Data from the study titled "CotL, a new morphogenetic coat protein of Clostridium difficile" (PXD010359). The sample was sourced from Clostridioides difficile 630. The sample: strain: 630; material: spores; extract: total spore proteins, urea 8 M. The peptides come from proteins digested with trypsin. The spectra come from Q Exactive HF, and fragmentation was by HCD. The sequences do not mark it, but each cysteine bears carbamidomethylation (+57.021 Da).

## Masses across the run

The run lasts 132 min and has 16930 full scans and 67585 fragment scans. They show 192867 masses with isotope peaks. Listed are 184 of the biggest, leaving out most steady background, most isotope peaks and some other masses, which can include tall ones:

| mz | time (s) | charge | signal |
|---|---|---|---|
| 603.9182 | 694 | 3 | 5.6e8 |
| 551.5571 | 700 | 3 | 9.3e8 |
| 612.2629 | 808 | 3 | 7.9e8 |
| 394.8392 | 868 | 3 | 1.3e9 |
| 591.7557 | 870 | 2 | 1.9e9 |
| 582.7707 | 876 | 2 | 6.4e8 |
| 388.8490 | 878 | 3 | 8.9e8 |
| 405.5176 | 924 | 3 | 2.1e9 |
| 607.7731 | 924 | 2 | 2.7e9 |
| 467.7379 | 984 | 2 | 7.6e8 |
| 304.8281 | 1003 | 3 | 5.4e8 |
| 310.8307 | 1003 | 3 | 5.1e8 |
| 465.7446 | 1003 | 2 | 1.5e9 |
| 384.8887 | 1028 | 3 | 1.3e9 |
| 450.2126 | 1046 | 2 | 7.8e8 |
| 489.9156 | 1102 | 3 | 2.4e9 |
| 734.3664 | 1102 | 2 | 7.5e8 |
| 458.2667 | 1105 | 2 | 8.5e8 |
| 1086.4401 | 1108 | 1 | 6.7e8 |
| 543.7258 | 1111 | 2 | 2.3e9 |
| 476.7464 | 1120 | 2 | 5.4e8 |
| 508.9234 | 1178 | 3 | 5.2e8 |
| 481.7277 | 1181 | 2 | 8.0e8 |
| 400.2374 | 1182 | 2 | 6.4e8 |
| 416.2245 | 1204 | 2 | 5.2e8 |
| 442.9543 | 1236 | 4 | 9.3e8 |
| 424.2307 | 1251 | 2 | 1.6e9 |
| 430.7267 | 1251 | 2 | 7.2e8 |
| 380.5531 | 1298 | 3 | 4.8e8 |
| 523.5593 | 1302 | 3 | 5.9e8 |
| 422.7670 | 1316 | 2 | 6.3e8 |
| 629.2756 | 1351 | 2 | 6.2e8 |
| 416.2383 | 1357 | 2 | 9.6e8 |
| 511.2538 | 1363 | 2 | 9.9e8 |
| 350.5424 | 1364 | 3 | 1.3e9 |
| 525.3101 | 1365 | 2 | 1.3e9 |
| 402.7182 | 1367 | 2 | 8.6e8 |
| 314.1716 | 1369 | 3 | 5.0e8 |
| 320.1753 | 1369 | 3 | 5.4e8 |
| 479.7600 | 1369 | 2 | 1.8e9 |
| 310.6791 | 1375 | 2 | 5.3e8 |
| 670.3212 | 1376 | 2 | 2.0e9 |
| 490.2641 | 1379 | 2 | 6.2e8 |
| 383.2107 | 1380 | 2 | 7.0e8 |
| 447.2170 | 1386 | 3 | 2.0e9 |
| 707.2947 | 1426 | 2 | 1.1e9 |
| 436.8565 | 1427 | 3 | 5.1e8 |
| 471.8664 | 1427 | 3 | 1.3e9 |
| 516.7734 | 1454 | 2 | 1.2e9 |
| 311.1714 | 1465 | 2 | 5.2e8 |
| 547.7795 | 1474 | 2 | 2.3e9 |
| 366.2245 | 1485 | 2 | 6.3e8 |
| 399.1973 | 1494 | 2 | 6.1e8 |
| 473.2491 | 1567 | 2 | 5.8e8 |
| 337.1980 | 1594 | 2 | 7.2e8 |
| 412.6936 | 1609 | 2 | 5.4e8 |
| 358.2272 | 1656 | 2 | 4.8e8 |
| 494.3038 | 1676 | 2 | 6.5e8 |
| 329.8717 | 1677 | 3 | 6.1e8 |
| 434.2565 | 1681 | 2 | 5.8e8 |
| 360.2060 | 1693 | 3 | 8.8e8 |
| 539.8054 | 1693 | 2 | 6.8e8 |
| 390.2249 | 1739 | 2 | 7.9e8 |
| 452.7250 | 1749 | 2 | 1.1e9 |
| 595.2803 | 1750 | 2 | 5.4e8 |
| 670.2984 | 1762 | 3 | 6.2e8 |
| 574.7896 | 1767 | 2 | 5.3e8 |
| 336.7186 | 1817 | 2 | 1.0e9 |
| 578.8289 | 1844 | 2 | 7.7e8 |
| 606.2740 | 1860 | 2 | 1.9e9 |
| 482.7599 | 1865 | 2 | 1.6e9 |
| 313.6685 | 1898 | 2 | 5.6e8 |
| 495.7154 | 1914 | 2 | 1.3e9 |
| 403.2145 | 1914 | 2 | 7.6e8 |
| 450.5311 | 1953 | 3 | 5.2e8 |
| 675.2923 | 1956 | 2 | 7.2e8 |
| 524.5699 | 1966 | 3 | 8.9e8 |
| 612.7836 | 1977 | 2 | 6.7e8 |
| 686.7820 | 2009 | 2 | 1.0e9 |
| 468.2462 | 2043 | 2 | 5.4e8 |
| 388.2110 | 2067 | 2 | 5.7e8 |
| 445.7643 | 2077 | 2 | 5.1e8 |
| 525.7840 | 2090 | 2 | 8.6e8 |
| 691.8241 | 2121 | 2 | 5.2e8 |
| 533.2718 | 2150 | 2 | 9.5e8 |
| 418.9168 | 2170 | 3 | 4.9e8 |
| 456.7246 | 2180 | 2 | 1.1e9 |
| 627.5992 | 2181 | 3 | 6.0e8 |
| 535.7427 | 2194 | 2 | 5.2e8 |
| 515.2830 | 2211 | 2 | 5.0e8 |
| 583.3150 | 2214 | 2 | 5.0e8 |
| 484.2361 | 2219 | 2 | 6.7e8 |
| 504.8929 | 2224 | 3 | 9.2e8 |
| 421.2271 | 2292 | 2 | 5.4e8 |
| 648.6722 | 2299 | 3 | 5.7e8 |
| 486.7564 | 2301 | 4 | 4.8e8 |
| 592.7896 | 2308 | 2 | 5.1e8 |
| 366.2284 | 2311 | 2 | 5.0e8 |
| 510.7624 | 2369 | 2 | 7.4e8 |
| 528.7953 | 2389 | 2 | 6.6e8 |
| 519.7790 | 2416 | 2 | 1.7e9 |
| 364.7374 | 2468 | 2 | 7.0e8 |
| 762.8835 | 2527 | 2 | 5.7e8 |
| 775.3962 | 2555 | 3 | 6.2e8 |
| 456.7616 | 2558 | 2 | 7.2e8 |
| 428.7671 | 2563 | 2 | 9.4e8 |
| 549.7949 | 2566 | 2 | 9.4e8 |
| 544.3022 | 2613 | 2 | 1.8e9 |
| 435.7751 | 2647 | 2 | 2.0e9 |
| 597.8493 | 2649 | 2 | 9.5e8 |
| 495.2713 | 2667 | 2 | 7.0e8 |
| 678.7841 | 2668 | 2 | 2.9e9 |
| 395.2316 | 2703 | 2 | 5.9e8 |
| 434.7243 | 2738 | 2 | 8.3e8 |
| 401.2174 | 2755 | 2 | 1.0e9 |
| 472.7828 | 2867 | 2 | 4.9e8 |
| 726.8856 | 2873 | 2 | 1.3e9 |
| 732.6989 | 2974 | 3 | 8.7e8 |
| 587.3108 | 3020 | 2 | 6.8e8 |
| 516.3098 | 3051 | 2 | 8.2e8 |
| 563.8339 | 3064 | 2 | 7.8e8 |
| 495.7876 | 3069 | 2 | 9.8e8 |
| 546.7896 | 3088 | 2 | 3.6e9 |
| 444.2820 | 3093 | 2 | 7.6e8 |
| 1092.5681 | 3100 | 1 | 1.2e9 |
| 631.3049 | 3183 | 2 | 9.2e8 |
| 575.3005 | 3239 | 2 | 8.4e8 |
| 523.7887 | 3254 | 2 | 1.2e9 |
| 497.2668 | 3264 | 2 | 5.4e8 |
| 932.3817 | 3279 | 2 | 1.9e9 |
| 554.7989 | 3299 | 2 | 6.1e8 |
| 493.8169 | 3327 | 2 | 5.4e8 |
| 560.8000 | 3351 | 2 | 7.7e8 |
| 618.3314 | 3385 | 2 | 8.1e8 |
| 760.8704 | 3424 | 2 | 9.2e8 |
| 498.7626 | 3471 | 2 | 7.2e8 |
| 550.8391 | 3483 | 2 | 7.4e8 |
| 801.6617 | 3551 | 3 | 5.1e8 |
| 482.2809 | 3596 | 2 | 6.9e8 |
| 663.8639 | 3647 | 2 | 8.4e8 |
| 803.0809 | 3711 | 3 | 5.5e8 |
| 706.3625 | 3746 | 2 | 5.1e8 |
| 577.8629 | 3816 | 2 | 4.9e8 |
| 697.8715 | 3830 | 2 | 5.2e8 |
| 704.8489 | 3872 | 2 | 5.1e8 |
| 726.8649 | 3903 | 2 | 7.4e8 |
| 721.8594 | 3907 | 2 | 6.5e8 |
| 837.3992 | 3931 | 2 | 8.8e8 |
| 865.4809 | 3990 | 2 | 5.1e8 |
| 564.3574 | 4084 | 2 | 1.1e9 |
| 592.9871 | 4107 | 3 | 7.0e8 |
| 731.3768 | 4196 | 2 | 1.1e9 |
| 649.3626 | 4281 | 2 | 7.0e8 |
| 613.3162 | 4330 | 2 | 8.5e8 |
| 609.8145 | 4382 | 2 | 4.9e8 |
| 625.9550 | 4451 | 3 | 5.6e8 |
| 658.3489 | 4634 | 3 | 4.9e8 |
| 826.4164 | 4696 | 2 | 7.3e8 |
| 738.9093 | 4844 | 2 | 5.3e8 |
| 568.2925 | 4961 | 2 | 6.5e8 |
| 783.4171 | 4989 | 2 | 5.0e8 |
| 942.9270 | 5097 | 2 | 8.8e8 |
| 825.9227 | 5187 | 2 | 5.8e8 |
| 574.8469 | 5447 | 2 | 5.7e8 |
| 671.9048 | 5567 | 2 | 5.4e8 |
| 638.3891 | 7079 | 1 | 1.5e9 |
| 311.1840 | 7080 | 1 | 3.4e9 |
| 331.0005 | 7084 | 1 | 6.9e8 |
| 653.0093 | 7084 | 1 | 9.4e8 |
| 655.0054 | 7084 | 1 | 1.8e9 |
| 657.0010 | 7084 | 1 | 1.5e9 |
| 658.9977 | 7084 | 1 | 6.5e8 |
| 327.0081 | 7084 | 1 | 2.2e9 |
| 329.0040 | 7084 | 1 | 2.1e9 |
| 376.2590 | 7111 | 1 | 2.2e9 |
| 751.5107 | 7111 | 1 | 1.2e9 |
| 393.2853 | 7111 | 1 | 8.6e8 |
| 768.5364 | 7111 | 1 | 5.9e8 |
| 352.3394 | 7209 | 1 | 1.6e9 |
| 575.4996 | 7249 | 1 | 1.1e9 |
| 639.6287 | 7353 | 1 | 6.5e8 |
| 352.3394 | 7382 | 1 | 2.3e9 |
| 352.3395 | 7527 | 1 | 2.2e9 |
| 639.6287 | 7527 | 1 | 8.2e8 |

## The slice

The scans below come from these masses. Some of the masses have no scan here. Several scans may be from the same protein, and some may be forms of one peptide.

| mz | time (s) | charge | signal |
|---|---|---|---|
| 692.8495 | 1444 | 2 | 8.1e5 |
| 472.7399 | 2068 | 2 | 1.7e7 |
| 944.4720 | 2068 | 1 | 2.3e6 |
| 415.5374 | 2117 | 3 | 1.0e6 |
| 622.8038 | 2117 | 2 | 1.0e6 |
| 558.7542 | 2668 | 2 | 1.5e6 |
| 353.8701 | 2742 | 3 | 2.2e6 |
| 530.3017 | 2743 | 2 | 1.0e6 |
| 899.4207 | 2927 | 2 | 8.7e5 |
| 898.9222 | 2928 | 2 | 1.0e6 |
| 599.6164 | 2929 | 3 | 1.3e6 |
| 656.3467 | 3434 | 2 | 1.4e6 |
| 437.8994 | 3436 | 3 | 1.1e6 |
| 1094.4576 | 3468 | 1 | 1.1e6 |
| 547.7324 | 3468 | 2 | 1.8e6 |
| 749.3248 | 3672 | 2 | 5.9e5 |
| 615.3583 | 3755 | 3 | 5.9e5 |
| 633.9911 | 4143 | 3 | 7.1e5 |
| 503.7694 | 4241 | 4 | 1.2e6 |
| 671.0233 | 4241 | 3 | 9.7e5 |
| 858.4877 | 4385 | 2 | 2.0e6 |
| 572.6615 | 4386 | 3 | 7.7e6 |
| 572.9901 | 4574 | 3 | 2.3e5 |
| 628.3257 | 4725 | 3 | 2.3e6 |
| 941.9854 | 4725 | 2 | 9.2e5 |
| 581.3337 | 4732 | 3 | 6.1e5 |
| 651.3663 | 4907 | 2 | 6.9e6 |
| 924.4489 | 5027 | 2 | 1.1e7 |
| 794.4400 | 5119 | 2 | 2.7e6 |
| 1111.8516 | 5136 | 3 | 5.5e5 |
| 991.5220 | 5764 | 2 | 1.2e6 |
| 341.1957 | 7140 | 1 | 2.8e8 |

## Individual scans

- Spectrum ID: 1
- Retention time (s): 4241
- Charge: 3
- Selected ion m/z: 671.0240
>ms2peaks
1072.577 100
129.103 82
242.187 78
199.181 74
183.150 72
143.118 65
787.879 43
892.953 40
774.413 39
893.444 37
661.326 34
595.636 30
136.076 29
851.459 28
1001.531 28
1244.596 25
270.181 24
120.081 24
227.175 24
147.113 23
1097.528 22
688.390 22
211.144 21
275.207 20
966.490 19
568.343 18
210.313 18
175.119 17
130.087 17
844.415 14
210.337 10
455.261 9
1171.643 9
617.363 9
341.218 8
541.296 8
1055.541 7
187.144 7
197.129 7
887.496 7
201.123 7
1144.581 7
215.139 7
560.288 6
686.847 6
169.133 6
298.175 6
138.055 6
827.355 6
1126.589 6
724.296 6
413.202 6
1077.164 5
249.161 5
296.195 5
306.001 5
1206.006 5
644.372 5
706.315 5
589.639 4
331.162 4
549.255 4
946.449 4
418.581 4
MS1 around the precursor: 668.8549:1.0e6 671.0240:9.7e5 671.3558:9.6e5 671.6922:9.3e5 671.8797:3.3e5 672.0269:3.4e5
Ranking:
1) ILPISDKFMDYANEVKK (very strong, 99%)
Protein: Threonine--tRNA ligase (thrS, Q189B8)
Peaks accounted for:
120.081,imm. F
129.103,y(1)-18
130.087,y(1)-17
136.076,imm. Y
147.113,y(1)
199.181,a(2)
227.175,b(2)
275.207,y(2)
298.175,int PIS
331.162,int SDK
413.202,int PISD
541.296,int PISDK
595.636,y(15)^3
617.363,y(5)
686.847,y(11)^2
688.390,y(6)
787.879,y(13)^2
844.415,y(14)^2
851.459,y(7)
892.953,y(15)^2
966.490,y(8)
1097.528,y(9)
1244.596,y(10)

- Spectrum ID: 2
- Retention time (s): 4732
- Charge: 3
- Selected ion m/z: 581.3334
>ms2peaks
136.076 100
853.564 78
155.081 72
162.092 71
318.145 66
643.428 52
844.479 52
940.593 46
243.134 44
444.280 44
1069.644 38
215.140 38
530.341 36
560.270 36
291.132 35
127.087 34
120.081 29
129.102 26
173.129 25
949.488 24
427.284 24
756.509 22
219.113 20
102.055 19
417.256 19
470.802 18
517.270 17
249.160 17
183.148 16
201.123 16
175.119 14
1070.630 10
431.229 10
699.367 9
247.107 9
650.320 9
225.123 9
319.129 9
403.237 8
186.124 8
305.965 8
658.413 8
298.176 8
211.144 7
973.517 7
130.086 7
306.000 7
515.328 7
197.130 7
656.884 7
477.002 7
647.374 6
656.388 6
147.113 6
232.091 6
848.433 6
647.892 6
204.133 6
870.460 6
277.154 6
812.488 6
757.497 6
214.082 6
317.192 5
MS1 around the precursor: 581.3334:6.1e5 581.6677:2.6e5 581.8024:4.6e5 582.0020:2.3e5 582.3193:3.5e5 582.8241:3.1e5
Ranking:
1) (+26.02)-AGYIEIESPIILNRK (strong, 90%)
Protein: Threonine--tRNA ligase (thrS, Q189B8)
Peaks accounted for:
102.055,imm. E
127.087,a(2)
129.102,y(1)-18
130.086,y(1)-17
136.076,imm. Y
147.113,y(1)
155.081,b(2)
183.148,int PI-28
211.144,int PI
215.140,int IE-28
225.123,int IE-18
243.134,int IE
249.160,int YI-28
277.154,int YI
298.176,int SPI
318.145,b(3)
403.237,a(4)
417.256,y(3)
427.284,y(7)^2
431.229,b(4)
470.802,y(8)^2
530.341,y(4)
560.270,b(5)
643.428,y(5)
647.374,y(11)-18^2
656.388,y(11)^2
656.884,y(11)^2 M+1
756.509,y(6)
853.564,y(7)
940.593,y(8)
1069.644,y(9)

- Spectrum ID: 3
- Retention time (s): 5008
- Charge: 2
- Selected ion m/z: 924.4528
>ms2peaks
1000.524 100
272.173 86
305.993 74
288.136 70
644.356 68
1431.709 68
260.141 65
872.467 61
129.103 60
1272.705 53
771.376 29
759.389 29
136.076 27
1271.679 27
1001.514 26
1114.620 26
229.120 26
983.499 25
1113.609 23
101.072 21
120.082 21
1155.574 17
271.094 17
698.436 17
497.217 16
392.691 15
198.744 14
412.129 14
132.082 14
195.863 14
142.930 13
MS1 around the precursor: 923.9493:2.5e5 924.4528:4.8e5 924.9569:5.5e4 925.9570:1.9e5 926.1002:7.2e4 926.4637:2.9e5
Ranking:
1) TWQCGTIQLDMQLPR via the M+1 peak (very strong, 99%)
Protein: Threonine--tRNA ligase (thrS, Q189B8)
Peaks accounted for:
101.072,imm. Q
229.120,int LD
260.141,a(2)
272.173,y(2)
288.136,b(2)
644.356,y(5)
759.389,y(6)
771.376,y(13)-18^2
872.467,y(7)
983.499,y(8)-17
1000.524,y(8)
1113.609,y(9)
1114.620,y(9) M+1
1271.679,y(11)
1431.709,y(12)

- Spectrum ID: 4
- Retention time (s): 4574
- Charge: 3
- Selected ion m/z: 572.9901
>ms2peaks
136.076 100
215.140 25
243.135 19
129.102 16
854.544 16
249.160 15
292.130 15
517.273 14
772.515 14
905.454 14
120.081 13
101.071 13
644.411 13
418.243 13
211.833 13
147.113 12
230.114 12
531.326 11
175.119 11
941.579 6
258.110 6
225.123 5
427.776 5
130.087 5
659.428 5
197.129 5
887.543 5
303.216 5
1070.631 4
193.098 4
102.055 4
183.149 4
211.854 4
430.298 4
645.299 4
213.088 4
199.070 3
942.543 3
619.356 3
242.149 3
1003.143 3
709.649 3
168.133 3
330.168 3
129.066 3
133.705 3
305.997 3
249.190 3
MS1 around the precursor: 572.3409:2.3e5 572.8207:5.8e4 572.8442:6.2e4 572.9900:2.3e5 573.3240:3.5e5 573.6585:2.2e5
Ranking:
1) AGYIEIESPIILN(+0.98)RK (very strong, 99%)
Protein: Threonine--tRNA ligase (thrS, Q189B8)
Peaks accounted for:
101.071,a(2)
102.055,imm. E
129.066,b(2)
129.102,y(1)-18
130.087,y(1)-17
136.076,imm. Y
147.113,y(1)
215.140,int IE-28
225.123,int IE-18
243.135,int IE
292.130,b(3)
303.216,y(2)
330.168,int IES
418.243,y(3)
427.776,y(7)^2
531.326,y(4)
644.411,y(5)
854.544,y(7)
941.579,y(8)
1070.631,y(9)

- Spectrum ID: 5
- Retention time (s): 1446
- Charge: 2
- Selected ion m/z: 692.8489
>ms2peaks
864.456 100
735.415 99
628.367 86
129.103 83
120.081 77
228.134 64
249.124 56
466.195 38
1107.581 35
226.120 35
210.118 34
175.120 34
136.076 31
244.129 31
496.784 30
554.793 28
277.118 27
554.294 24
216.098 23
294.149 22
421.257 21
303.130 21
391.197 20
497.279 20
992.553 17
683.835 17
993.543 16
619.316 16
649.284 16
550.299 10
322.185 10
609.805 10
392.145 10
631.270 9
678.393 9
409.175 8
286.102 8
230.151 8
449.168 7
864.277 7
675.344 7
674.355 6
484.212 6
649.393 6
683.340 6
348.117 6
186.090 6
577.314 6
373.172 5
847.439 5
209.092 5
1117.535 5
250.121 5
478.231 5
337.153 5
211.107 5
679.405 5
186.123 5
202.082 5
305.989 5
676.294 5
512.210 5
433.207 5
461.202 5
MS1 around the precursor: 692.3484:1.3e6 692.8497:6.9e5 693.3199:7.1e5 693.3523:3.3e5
Ranking:
1) FEDKEGKEVFR via the M+1 peak (very strong, 99%)
Protein: Threonine--tRNA ligase (thrS, Q189B8)
Peaks accounted for:
120.081,imm. F
175.120,y(1)
186.123,int GK
244.129,int DK
249.124,a(2)
277.118,b(2)
322.185,y(2)
373.172,int EDK
392.145,b(3)
421.257,y(3)
496.784,y(8)^2
550.299,y(4)
554.294,y(9)^2
554.793,y(9)^2 M+1
609.805,y(10)-18^2
631.270,b(5)-18
649.284,b(5)
678.393,y(5)
683.340,p-18^2
683.835,p-17^2
735.415,y(6)
847.439,y(7)-17
864.456,y(7)
992.553,y(8)
1107.581,y(9)

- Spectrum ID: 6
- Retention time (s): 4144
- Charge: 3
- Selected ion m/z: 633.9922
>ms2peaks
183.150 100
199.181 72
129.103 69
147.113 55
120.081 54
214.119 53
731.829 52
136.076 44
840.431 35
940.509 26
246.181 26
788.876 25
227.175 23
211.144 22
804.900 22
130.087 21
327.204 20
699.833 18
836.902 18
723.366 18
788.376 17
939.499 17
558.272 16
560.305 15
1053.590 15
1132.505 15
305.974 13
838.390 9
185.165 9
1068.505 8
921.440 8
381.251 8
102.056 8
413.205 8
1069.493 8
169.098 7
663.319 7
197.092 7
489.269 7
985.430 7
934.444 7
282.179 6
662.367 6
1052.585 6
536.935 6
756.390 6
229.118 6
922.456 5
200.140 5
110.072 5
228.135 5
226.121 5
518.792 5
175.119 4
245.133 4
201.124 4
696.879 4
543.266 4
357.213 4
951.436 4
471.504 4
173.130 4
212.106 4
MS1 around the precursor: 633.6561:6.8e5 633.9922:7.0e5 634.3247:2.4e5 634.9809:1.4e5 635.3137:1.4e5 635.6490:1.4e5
Ranking:
1) ILPISDKFM(+15.99)DYANEVK via the M+1 peak (very strong, 99%)
Protein: Threonine--tRNA ligase (thrS, Q189B8)
Peaks accounted for:
102.056,imm. E
120.081,imm. F
129.103,y(1)-18
130.087,y(1)-17
136.076,imm. Y
147.113,y(1)
173.130,int IS-28
183.150,int LP-28
199.181,a(2)
201.124,int IS
211.144,int LP
227.175,b(2)
229.118,int EV
245.133,y(4)^2
246.181,y(2)
357.213,y(3)-18
413.205,int PISD
489.269,y(4)
560.305,y(5)
699.833,y(12)-64^2
723.366,y(6)
731.829,y(12)^2
788.376,y(13)^2
788.876,y(13)^2 M+1
804.900,y(14)-64^2
836.902,y(14)^2
838.390,y(7)
985.430,y(8)
1068.505,y(9)-64
1132.505,y(9)

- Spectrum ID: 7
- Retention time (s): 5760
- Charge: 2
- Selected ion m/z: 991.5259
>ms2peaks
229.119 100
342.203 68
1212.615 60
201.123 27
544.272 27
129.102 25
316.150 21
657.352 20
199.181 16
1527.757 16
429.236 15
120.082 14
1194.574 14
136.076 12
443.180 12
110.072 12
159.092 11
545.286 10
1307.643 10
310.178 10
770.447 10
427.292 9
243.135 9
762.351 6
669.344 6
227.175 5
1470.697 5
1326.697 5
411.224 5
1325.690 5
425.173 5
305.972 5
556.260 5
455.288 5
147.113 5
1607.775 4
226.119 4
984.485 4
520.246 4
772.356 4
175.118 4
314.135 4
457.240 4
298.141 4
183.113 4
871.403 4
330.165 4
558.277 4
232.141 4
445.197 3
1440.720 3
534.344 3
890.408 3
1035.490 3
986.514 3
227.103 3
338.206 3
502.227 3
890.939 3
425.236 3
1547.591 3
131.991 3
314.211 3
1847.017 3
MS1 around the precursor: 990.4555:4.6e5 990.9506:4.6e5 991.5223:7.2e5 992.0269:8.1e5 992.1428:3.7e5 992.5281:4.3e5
Ranking:
1) VELISDLPESEIISFYK (very strong, 99%)
Protein: Threonine--tRNA ligase (thrS, Q189B8)
Peaks accounted for:
120.082,imm. F
129.102,y(1)-18
136.076,imm. Y
147.113,y(1)
199.181,int LI-28
201.123,a(2)
227.103,int PE
227.175,int LI
229.119,b(2)
243.135,int EL
298.141,int ISD-18
310.178,y(2)
314.135,int PES
314.211,a(3)
316.150,int ISD
330.165,int SEI
342.203,b(3)
427.292,a(4)
429.236,int LISD
443.180,int PESE
455.288,b(4)
457.240,y(3)
544.272,y(4)
556.260,int PESEI
558.277,y(9)^2
657.352,b(6)
669.344,int PESEII
770.447,y(6)
986.514,y(8)
1194.574,b(11)-18
1212.615,b(11)
1325.690,b(12)
1326.697,b(12) M+1
1440.720,y(12)
1527.757,y(13)

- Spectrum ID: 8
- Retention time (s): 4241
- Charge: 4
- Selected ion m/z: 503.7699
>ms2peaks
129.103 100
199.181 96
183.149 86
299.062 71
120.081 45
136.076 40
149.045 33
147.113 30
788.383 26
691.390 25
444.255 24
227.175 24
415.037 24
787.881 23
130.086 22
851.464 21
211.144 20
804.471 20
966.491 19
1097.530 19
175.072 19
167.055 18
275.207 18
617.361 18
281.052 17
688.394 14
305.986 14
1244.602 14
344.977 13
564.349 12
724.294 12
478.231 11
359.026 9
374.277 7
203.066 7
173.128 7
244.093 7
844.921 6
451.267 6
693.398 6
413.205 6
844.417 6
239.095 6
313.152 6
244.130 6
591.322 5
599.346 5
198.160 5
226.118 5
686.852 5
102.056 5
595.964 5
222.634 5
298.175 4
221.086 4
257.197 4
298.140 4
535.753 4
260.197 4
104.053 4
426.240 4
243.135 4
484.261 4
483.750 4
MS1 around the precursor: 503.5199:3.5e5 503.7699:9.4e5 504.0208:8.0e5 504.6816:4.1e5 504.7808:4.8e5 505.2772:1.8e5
Ranking:
1) ILPISDKFMDYANEVKK via the M+1 peak (very strong, 99%)
Protein: Threonine--tRNA ligase (thrS, Q189B8)
Peaks accounted for:
102.056,imm. E
104.053,imm. M
120.081,imm. F
129.103,y(1)-18
130.086,y(1)-17
136.076,imm. Y
147.113,y(1)
199.181,a(2)
227.175,b(2)
257.197,y(2)-18
275.207,y(2)
298.175,int PIS
374.277,y(3)
413.205,int PISD
426.240,y(7)^2
478.231,int SDKF
483.750,y(8)^2
599.346,y(5)-18
617.361,y(5)
686.852,y(11)^2
688.394,y(6)
787.881,y(13)^2
788.383,y(13)^2 M+1
844.417,y(14)^2
844.921,y(14)^2 M+1
851.464,y(7)
966.491,y(8)
1097.530,y(9)
1244.602,y(10)

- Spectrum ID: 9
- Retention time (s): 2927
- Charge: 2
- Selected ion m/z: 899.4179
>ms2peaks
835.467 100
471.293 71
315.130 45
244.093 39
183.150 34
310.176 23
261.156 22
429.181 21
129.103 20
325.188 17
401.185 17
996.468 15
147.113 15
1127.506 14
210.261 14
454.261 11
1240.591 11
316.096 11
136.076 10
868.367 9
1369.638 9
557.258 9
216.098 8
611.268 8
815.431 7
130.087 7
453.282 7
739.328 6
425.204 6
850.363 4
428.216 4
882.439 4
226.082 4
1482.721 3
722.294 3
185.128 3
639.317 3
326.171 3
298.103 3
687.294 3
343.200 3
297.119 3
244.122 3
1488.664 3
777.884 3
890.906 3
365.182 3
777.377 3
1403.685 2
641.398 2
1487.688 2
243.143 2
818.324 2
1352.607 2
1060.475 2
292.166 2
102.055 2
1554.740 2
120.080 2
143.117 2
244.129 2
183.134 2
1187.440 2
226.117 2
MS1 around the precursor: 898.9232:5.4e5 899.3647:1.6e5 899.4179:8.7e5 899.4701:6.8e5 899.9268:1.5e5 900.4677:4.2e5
Ranking:
1) NEALELMKEQGEDYK via the M+1 peak (strong, 90%)
Protein: Threonine--tRNA ligase (thrS, Q189B8)
Peaks accounted for:
102.055,imm. E
129.103,y(1)-18
130.087,y(1)-17
136.076,imm. Y
147.113,y(1)
216.098,a(2)
226.082,b(2)-18
244.093,b(2)
292.166,y(2)-18
297.119,b(3)-18
298.103,b(3)-17
310.176,y(2)
315.130,b(3)
425.204,y(3)
428.216,b(4)
557.258,b(5)
611.268,y(5)
722.294,y(6)-17
739.328,y(6)
777.377,y(13)^2
777.884,y(13)^2 M+1
850.363,y(7)-18
868.367,y(7)
996.468,y(8)
1127.506,y(9)
1240.591,y(10)
1352.607,y(11)-17
1369.638,y(11)
1482.721,y(12)

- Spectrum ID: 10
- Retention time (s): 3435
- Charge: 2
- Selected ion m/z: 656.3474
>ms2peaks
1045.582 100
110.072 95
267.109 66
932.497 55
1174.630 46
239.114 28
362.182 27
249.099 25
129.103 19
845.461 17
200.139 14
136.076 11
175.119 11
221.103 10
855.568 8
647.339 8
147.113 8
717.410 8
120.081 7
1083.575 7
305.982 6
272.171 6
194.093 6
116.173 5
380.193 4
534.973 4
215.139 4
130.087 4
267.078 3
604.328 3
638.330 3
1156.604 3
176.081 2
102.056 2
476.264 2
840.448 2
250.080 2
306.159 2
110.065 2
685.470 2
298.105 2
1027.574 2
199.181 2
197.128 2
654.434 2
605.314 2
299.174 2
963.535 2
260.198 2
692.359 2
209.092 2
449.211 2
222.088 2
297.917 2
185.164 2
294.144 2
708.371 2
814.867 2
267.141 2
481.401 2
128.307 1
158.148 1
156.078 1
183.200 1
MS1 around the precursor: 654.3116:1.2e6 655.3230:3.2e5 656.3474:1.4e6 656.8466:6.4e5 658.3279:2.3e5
Ranking:
1) HELSGALQGLMR (very strong, 99%)
Protein: Threonine--tRNA ligase (thrS, Q189B8)
Peaks accounted for:
102.056,imm. E
110.072,imm. H
175.119,y(1)
239.114,a(2)
249.099,b(2)-18
267.109,b(2)
299.174,int LQG
306.159,y(2)
362.182,b(3)-18
380.193,b(3)
449.211,b(4)-18
476.264,y(4)
604.328,y(5)
647.339,p-18^2
708.371,b(7)
717.410,y(6)
845.461,y(8)
932.497,y(9)
1027.574,y(10)-18
1045.582,y(10)
1156.604,y(11)-18
1174.630,y(11)

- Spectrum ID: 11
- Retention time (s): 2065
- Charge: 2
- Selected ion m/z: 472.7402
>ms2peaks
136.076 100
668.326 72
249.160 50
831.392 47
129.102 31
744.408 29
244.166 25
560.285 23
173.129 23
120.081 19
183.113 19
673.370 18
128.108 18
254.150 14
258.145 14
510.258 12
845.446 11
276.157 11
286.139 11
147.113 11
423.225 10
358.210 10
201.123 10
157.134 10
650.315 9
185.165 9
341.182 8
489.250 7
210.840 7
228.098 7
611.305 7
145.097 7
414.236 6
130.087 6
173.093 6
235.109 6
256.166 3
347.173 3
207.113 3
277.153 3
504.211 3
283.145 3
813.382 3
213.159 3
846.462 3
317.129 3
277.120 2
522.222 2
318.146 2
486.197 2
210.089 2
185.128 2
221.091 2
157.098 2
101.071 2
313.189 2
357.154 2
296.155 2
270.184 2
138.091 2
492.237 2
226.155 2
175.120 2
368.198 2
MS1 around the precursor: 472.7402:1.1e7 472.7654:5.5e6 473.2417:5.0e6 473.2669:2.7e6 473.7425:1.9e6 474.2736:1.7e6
Ranking:
1) IYGTSFEK (very strong, 99%)
Protein: Threonine--tRNA ligase (thrS, Q189B8)
Peaks accounted for:
120.081,imm. F
129.102,y(1)-18
130.087,y(1)-17
136.076,imm. Y
147.113,y(1)
207.113,int SF-28
221.091,int YG
235.109,int SF
249.160,a(2)
258.145,y(2)-18
276.157,y(2)
277.120,int FE
277.153,b(2)
423.225,y(3)
510.258,y(4)
611.305,y(5)
650.315,y(6)-18
668.326,y(6)
813.382,y(7)-18
831.392,y(7)
Probably co-isolated: VTAIAMNPK [z=2] - b(2) 201.123, y(2) 244.166, y(3) 358.210, y(4) 489.250, y(5) 560.285, y(6) 673.370, y(7) 744.408

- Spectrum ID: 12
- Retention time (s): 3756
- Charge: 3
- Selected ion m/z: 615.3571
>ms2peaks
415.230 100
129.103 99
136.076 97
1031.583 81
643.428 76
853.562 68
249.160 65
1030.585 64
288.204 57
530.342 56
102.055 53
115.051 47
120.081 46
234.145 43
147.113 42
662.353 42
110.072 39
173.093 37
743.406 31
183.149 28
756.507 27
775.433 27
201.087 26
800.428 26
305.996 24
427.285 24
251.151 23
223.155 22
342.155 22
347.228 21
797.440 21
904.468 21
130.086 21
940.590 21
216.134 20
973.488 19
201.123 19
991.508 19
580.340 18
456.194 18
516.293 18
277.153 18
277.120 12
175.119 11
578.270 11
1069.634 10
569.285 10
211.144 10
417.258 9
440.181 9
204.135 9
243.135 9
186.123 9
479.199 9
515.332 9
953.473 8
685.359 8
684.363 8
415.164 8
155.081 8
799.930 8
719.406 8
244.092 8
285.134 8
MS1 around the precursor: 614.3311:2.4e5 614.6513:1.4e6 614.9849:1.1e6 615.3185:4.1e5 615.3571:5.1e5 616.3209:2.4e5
Compared with scan 2, this peptide measures about 102.07 Da heavier. The peaks in common include that scan's y(3), y(4), y(5), y(6), y(7), y(7)^2, y(8) and y(9). Moved by the same mass: that scan's b(5) to 662.353 (b(6) here).
Ranking:
1) KAGYIEIESPIILNRK (very strong, 99%)
Protein: Threonine--tRNA ligase (thrS, Q189B8)
Peaks accounted for:
102.055,imm. E
120.081,b(3)-18^2
129.103,y(1)-18
130.086,y(1)-17
136.076,imm. Y
147.113,y(1)
417.258,y(3)
427.285,y(7)^2
530.342,y(4)
643.428,y(5)
662.353,b(6)
756.507,y(6)
775.433,b(7)
853.562,y(7)
904.468,b(8)
940.590,y(8)
973.488,b(9)-18
991.508,b(9)
1069.634,y(9)

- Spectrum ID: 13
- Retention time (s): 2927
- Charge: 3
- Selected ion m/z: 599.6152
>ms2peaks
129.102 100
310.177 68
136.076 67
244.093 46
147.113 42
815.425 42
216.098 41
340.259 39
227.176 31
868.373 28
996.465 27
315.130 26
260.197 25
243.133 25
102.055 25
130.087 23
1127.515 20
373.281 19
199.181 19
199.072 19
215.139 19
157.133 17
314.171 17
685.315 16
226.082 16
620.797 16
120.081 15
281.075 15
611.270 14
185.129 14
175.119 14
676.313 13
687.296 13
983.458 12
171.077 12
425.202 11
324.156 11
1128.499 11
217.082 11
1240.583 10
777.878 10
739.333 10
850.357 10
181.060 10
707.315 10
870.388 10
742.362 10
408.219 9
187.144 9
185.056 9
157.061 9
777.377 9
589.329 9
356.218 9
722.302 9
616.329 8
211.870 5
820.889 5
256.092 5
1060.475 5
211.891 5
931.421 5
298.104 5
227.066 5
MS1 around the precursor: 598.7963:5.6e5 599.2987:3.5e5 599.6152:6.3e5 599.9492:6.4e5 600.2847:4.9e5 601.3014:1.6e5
Ranking:
1) NEALELMKEQGEDYK (very strong, 99%)
Protein: Threonine--tRNA ligase (thrS, Q189B8)
Peaks accounted for:
102.055,imm. E
129.102,y(1)-18
130.087,y(1)-17
136.076,imm. Y
147.113,y(1)
157.133,int AL-28
185.129,int AL
215.139,int LE-28
216.098,a(2)
226.082,b(2)-18
227.066,b(2)-17
243.133,int LE
244.093,b(2)
298.104,b(3)-17
310.177,y(2)
314.171,int EAL
315.130,b(3)
356.218,int LEL
425.202,y(3)
611.270,y(5)
620.797,y(10)^2
676.313,y(11)-18^2
685.315,y(11)^2
722.302,y(6)-17
739.333,y(6)
777.377,y(13)^2
777.878,y(13)^2 M+1
850.357,y(7)-18
868.373,y(7)
996.465,y(8)
1127.515,y(9)
1240.583,y(10)

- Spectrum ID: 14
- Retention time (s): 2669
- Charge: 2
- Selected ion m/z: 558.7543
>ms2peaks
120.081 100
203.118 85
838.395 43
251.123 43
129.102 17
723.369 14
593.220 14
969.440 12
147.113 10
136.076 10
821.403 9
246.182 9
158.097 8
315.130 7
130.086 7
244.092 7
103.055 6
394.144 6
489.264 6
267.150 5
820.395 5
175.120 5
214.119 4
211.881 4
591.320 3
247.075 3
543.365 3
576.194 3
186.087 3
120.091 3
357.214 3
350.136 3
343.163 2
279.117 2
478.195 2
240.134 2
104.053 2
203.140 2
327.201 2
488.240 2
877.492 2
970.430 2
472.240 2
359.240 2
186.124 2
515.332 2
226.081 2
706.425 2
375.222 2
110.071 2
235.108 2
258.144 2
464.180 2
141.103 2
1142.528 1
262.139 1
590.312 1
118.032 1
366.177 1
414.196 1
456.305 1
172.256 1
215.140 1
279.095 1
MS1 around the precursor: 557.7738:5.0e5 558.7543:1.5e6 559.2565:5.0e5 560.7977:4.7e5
Ranking:
1) FMDYANEVK (very strong, 99%)
Protein: Threonine--tRNA ligase (thrS, Q189B8)
Peaks accounted for:
104.053,imm. M
120.081,imm. F
129.102,y(1)-18
130.086,y(1)-17
136.076,imm. Y
147.113,y(1)
186.087,int AN
226.081,int NE-18
235.108,int YA
244.092,int NE
246.182,y(2)
247.075,int MD
251.123,a(2)
279.117,b(2)
315.130,int ANE
343.163,int NEV
350.136,int DYA
357.214,y(3)-18
375.222,y(3)
394.144,b(3)
414.196,int ANEV
464.180,int DYAN
472.240,y(4)-17
478.195,int YANE
489.264,y(4)
723.369,y(6)
838.395,y(7)
969.440,y(8)

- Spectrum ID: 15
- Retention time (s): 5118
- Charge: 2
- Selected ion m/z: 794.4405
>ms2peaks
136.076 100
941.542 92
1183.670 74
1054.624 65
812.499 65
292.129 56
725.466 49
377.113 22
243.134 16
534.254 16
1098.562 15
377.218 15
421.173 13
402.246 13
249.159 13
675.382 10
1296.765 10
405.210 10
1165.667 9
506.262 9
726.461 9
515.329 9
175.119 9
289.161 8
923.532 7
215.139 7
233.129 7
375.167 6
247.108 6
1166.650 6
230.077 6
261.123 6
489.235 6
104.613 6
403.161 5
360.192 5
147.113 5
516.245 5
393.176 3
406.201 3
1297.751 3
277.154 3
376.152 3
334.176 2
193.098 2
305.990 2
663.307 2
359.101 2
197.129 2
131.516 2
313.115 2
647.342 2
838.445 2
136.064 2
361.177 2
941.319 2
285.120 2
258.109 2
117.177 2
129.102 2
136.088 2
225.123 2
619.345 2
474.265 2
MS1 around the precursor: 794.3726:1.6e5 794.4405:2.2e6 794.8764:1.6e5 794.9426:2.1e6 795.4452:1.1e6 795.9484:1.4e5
Compared with scan 4, the neutral mass is about 129.08 Da lighter. The peaks in common include scan 4's b(3). Shifted by that mass: scan 4's y(3) to 289.161 (y(2) here), y(4) to 402.246 (y(3) here), y(5) to 515.329 (y(4) here), y(7) to 725.466 (y(6) here), y(8) to 812.499 (y(7) here).
Ranking:
1) AGYIEIESPIILNR (very strong, 99%)
Protein: Threonine--tRNA ligase (thrS, Q189B8)
Peaks accounted for:
136.076,imm. Y
175.119,y(1)
215.139,int IE-28
225.123,int IE-18
243.134,int IE
249.159,int YI-28
277.154,int YI
289.161,y(2)
292.129,b(3)
334.176,int GYI
377.218,a(4)
402.246,y(3)
405.210,b(4)
506.262,a(5)
515.329,y(4)
516.245,b(5)-18
534.254,b(5)
619.345,a(6)
647.342,b(6)
725.466,y(6)
812.499,y(7)
923.532,y(8)-18
941.542,y(8)
1054.624,y(9)
1165.667,y(10)-18
1166.650,y(10)-17
1183.670,y(10)

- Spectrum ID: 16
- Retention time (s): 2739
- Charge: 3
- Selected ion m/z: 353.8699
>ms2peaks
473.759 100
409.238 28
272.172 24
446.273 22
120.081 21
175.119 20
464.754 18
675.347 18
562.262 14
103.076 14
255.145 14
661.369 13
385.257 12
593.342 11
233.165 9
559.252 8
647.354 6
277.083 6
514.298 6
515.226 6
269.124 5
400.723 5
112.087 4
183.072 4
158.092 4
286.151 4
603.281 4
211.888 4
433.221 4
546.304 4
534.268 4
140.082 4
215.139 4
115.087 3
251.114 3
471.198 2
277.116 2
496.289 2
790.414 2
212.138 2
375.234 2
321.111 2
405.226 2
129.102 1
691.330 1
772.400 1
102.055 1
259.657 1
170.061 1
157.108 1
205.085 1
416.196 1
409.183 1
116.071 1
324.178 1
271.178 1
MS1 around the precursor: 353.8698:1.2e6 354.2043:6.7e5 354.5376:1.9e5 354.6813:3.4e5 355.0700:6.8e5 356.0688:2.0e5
Ranking:
1) IERFELPR (very strong, 99%)
Protein: Threonine--tRNA ligase (thrS, Q189B8)
Peaks accounted for:
102.055,imm. E
112.087,imm. R-17
120.081,imm. F
157.108,y(1)-18
158.092,y(1)-17
175.119,y(1)
215.139,a(2)
255.145,y(2)-17
272.172,y(2)
277.116,int FE
286.151,int ER
385.257,y(3)
400.723,y(6)-17^2
409.238,y(6)^2
433.221,int ERF
464.754,y(7)-18^2
473.759,y(7)^2
496.289,y(4)-18
514.298,y(4)
546.304,b(4)
562.262,int ERFE
647.354,a(5)
661.369,y(5)
675.347,b(5)

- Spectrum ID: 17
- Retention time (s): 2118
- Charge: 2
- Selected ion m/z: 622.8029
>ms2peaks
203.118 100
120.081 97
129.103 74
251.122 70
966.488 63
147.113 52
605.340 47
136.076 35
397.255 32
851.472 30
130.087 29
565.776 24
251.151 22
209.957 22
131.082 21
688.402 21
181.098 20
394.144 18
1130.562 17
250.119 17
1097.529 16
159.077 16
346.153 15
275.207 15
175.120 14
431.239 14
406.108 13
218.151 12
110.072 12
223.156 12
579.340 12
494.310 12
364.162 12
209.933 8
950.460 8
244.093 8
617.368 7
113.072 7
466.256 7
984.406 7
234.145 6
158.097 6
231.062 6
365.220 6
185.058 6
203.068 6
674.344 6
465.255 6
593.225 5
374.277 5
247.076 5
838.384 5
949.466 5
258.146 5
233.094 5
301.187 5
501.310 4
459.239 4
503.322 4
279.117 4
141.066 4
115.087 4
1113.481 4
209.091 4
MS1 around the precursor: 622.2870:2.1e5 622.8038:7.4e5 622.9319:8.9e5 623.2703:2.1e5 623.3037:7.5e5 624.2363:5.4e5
Relative to scan 14, this peptide measures about 128.10 Da heavier. The peaks in common include scan 14's b(2), b(3) and y(1). Shifted by that mass: that scan's y(2) to 374.277 (y(3) here), y(3) to 503.322 (y(4) here), y(4) to 617.368 (y(5) here), y(6) to 851.472 (y(7) here), y(7) to 966.488 (y(8) here).
Ranking:
1) FMDYANEVKK (very strong, 99%)
Protein: Threonine--tRNA ligase (thrS, Q189B8)
Peaks accounted for:
120.081,imm. F
129.103,y(1)-18
130.087,y(1)-17
136.076,imm. Y
147.113,y(1)
244.093,int NE
247.076,int MD
251.122,a(2)
275.207,y(2)
279.117,b(2)
374.277,y(3)
394.144,b(3)
503.322,y(4)
617.368,y(5)
688.402,y(6)
851.472,y(7)
949.466,y(8)-17
966.488,y(8)
1097.529,y(9)

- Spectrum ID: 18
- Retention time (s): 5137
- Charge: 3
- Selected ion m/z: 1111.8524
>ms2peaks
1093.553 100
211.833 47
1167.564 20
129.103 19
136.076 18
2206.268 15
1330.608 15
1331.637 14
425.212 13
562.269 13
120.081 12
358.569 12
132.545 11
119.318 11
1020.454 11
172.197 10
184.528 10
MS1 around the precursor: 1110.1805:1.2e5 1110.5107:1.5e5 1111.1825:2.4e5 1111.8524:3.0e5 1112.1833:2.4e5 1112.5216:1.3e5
Ranking:
1) IDDEDYAIKPMNCPGGLIYYNSQLHSYR via the M+1 peak (weak, 60%)
Protein: Threonine--tRNA ligase (thrS, Q189B8), if the peptide is right
Peaks accounted for:
136.076,imm. Y
425.212,y(3)
562.269,y(4)
1167.564,y(9)
1330.608,y(10)

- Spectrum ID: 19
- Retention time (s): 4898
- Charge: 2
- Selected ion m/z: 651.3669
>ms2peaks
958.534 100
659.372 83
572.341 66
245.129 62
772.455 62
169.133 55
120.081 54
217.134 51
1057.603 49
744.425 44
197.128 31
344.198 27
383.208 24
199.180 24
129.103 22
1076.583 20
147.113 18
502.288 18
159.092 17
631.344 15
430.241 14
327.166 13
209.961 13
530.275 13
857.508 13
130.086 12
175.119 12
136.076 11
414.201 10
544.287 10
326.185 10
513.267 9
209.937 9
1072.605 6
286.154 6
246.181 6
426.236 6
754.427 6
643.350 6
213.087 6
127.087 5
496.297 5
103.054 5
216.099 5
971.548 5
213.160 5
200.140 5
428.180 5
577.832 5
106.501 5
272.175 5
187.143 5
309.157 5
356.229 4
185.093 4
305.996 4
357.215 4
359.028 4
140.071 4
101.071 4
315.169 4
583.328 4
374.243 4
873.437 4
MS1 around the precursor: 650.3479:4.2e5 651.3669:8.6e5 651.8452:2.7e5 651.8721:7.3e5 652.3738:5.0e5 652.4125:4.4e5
Ranking:
1) FPVWLSPTQVK (very strong, 99%)
Protein: Threonine--tRNA ligase (thrS, Q189B8)
Peaks accounted for:
101.071,imm. Q
120.081,imm. F
129.103,y(1)-18
130.086,y(1)-17
147.113,y(1)
159.092,imm. W
169.133,int PV-28
185.093,int SP
197.128,int PV
217.134,a(2)
245.129,b(2)
246.181,y(2)
286.154,int VW
309.157,int PTQ-18
326.185,b(3)-18
327.166,int PTQ
344.198,b(3)
356.229,y(3)-18
357.215,y(3)-17
374.243,y(3)
383.208,int PVW
414.201,int SPTQ
426.236,int PTQV
530.275,b(4)
572.341,y(5)
577.832,y(10)^2
583.328,int PVWLS
659.372,y(6)
772.455,y(7)
958.534,y(8)
1057.603,y(9)

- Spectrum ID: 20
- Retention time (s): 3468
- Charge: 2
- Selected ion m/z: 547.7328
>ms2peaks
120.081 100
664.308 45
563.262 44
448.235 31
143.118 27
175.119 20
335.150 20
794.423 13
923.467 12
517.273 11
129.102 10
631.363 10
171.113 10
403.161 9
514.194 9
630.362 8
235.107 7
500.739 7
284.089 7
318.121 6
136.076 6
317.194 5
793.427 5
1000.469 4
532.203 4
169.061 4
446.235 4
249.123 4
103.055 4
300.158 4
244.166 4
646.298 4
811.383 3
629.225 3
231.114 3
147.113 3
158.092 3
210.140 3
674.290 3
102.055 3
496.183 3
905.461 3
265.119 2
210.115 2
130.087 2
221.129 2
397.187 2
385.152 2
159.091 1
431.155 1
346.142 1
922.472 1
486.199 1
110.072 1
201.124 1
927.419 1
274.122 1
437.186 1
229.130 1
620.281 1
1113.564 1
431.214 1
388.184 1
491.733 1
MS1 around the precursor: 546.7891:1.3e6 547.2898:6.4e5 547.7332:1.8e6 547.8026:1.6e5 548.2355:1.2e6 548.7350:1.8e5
Ranking:
1) (-17.03)-QGDFTDLCR (very strong, 99%)
Protein: Threonine--tRNA ligase (thrS, Q189B8)
Peaks accounted for:
120.081,imm. F
158.092,y(1)-17
169.061,b(2)
175.119,y(1)
221.129,int FT-28
231.114,int FT-18
249.123,int FT
274.122,int LC
284.089,b(3)
318.121,y(2)-17
335.150,y(2)
397.187,y(6)-18^2
403.161,a(4)
431.155,b(4)
448.235,y(3)
514.194,b(5)-18
532.203,b(5)
563.262,y(4)
629.225,b(6)-18
646.298,y(5)-18
664.308,y(5)
811.383,y(6)
Probably co-isolated: GIEYLAEAAR [z=2] - b(2) 171.113, b(3) 300.158, y(3) 317.194, y(4) 446.235, y(5) 517.273, y(6) 630.362, y(7) 793.427

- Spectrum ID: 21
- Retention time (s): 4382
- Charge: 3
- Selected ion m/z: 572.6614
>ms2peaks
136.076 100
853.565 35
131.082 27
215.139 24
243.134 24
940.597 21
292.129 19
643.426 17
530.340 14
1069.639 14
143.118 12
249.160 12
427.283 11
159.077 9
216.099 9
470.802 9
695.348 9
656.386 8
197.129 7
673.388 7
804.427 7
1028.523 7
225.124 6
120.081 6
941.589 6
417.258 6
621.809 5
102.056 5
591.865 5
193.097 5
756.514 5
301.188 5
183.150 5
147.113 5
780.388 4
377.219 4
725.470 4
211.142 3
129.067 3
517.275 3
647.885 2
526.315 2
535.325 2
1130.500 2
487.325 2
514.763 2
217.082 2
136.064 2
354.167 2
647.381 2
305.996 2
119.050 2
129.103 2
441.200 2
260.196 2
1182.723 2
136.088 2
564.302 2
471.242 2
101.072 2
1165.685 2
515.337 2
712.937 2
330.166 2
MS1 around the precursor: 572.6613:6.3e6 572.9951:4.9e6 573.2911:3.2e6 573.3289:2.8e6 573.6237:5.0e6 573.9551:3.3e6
Compared with scan 4, the neutral mass is about 0.99 Da lighter. Shared peaks include scan 4's b(2), b(3) and y(1). Shifted by that mass, divided by the ion's charge: that scan's y(3) to 417.258, y(4) to 530.340, y(5) to 643.426, y(7) to 853.565, y(7)^2 to 427.283.
Ranking:
1) AGYIEIESPIILNRK (very strong, 99%)
Protein: Threonine--tRNA ligase (thrS, Q189B8)
Peaks accounted for:
101.072,a(2)
102.056,imm. E
129.067,b(2)
129.103,y(1)-18
136.076,imm. Y
147.113,y(1)
183.150,int PI-28
211.142,int PI
215.139,int IE-28
217.082,int ES
225.124,int IE-18
243.134,int IE
292.129,b(3)
330.166,int IES
417.258,y(3)
427.283,y(7)^2
470.802,y(8)^2
526.315,y(9)-18^2
530.340,y(4)
535.325,y(9)^2
591.865,y(10)^2
643.426,y(5)
647.381,y(11)-18^2
647.885,y(11)-18^2 M+1
656.386,y(11)^2
756.514,y(6)
853.565,y(7)
940.597,y(8)
1069.639,y(9)
1182.723,y(10)

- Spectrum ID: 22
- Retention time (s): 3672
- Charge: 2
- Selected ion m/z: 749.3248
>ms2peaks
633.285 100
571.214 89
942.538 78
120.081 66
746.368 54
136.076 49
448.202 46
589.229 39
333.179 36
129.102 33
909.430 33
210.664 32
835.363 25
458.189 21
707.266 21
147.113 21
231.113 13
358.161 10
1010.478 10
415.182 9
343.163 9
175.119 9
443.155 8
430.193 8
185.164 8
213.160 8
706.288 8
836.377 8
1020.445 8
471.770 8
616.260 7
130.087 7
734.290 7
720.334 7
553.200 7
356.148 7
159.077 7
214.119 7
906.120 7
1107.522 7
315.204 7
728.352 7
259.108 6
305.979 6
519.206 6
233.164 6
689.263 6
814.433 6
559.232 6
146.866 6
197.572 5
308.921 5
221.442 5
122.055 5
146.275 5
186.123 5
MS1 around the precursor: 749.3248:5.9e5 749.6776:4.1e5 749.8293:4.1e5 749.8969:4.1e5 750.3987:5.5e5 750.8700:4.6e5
Ranking:
1) (-17.03)-QFDNTYIGQDGEK (very strong, 99%)
Protein: Threonine--tRNA ligase (thrS, Q189B8)
Peaks accounted for:
120.081,imm. F
129.102,y(1)-18
130.087,y(1)-17
136.076,imm. Y
147.113,y(1)
231.113,a(2)
259.108,b(2)
333.179,y(3)
430.193,y(4)-18
448.202,y(4)
559.232,y(5)-17
571.214,b(5)-18
589.229,b(5)
616.260,y(6)-17
633.285,y(6)
728.352,y(7)-18
746.368,y(7)
909.430,y(8)
1010.478,y(9)

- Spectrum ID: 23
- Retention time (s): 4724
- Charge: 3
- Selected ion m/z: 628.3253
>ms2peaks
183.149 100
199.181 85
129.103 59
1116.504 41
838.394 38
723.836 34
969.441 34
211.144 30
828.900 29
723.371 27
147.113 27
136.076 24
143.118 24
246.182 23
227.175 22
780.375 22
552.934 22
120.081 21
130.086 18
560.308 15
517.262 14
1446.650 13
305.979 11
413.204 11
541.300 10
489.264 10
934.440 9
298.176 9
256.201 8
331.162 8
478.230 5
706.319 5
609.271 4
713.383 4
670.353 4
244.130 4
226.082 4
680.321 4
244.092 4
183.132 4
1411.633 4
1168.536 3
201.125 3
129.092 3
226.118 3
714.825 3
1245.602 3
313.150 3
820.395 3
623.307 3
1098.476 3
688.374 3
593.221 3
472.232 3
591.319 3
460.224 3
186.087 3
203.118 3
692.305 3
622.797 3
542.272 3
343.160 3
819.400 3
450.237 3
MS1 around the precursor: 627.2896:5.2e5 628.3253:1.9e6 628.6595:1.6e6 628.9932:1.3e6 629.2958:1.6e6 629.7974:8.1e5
Compared with scan 1, the neutral mass is about 128.10 Da lighter. Recurring here: that scan's b(2) and y(1). Moved by the same mass: scan 1's y(5) to 489.264 (y(4) here), y(6) to 560.308 (y(5) here), y(7) to 723.371 (y(6) here), y(8) to 838.394 (y(7) here), y(9) to 969.441 (y(8) here).
Ranking:
1) ILPISDKFMDYANEVK (very strong, 99%)
Protein: Threonine--tRNA ligase (thrS, Q189B8)
Peaks accounted for:
120.081,imm. F
129.103,y(1)-18
130.086,y(1)-17
136.076,imm. Y
147.113,y(1)
183.149,int LP-28
186.087,int AN
199.181,a(2)
201.125,int IS
211.144,int LP
226.082,int NE-18
227.175,b(2)
244.092,int NE
244.130,int DK
246.182,y(2)
298.176,int PIS
313.150,int SDK-18
331.162,int SDK
343.160,int NEV
413.204,int PISD
472.232,y(4)-17
478.230,int SDKF
489.264,y(4)
541.300,int PISDK
552.934,y(14)^3
560.308,y(5)
622.797,y(10)^2
680.321,y(11)^2
714.825,y(12)-18^2
723.371,y(6)
723.836,y(12)^2
780.375,y(13)^2
819.400,b(14)^2
820.395,y(7)-18
828.900,y(14)^2
838.394,y(7)
969.441,y(8)
1098.476,y(9)-18
1116.504,y(9)
1446.650,y(12)

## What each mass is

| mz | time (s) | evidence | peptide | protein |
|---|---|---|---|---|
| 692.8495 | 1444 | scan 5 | FEDKEGKEVFR via the M+1 peak | thrS |
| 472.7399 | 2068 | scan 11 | IYGTSFEK | thrS |
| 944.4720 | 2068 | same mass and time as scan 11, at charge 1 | IYGTSFEK | thrS |
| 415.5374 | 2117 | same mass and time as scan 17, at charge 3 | FMDYANEVKK | thrS |
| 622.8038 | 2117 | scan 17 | FMDYANEVKK | thrS |
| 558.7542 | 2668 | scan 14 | FMDYANEVK | thrS |
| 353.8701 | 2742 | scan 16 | IERFELPR | thrS |
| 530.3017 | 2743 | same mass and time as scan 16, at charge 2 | IERFELPR | thrS |
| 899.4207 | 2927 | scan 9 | NEALELMKEQGEDYK via the M+1 peak | thrS |
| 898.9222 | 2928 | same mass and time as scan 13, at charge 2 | NEALELMKEQGEDYK | thrS |
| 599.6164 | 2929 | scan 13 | NEALELMKEQGEDYK | thrS |
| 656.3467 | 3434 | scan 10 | HELSGALQGLMR | thrS |
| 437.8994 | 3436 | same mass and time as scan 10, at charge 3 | HELSGALQGLMR | thrS |
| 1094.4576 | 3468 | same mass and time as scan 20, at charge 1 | (-17.03)-QGDFTDLCR | thrS |
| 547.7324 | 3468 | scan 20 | (-17.03)-QGDFTDLCR | thrS |
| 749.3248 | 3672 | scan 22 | (-17.03)-QFDNTYIGQDGEK | thrS |
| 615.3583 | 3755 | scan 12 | KAGYIEIESPIILNRK | thrS |
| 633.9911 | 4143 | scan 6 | ILPISDKFM(+15.99)DYANEVK via the M+1 peak | thrS |
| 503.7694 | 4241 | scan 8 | ILPISDKFMDYANEVKK via the M+1 peak | thrS |
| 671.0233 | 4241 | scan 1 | ILPISDKFMDYANEVKK | thrS |
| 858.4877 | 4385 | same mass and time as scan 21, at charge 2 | AGYIEIESPIILNRK | thrS |
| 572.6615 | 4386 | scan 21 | AGYIEIESPIILNRK | thrS |
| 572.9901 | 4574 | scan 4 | AGYIEIESPIILN(+0.98)RK | thrS |
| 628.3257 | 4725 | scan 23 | ILPISDKFMDYANEVK | thrS |
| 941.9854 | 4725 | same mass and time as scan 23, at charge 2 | ILPISDKFMDYANEVK | thrS |
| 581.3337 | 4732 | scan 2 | (+26.02)-AGYIEIESPIILNRK | thrS |
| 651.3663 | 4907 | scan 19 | FPVWLSPTQVK | thrS |
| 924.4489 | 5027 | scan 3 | TWQCGTIQLDMQLPR via the M+1 peak | thrS |
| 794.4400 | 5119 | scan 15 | AGYIEIESPIILNR | thrS |
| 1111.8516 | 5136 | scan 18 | IDDEDYAIKPMNCPGGLIYYNSQLHSYR via the M+1 peak (uncertain) | thrS, if the peptide is right |
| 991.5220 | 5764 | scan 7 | VELISDLPESEIISFYK | thrS |
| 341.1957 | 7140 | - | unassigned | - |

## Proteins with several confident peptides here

- Scans 1, 2, 3, 4, 5, 6, 7, 8, 9, 10, 11, 12, 13, 14, 15, 16, 17, 19, 20, 21, 22 and 23: 17 peptides of Threonine--tRNA ligase (thrS, Q189B8). These scans cover residues 62-72, 134-182, 217-224, 286-301, 363-374, 475-502 and 531-558 of its 639 residues. Scan 18 may belong here too.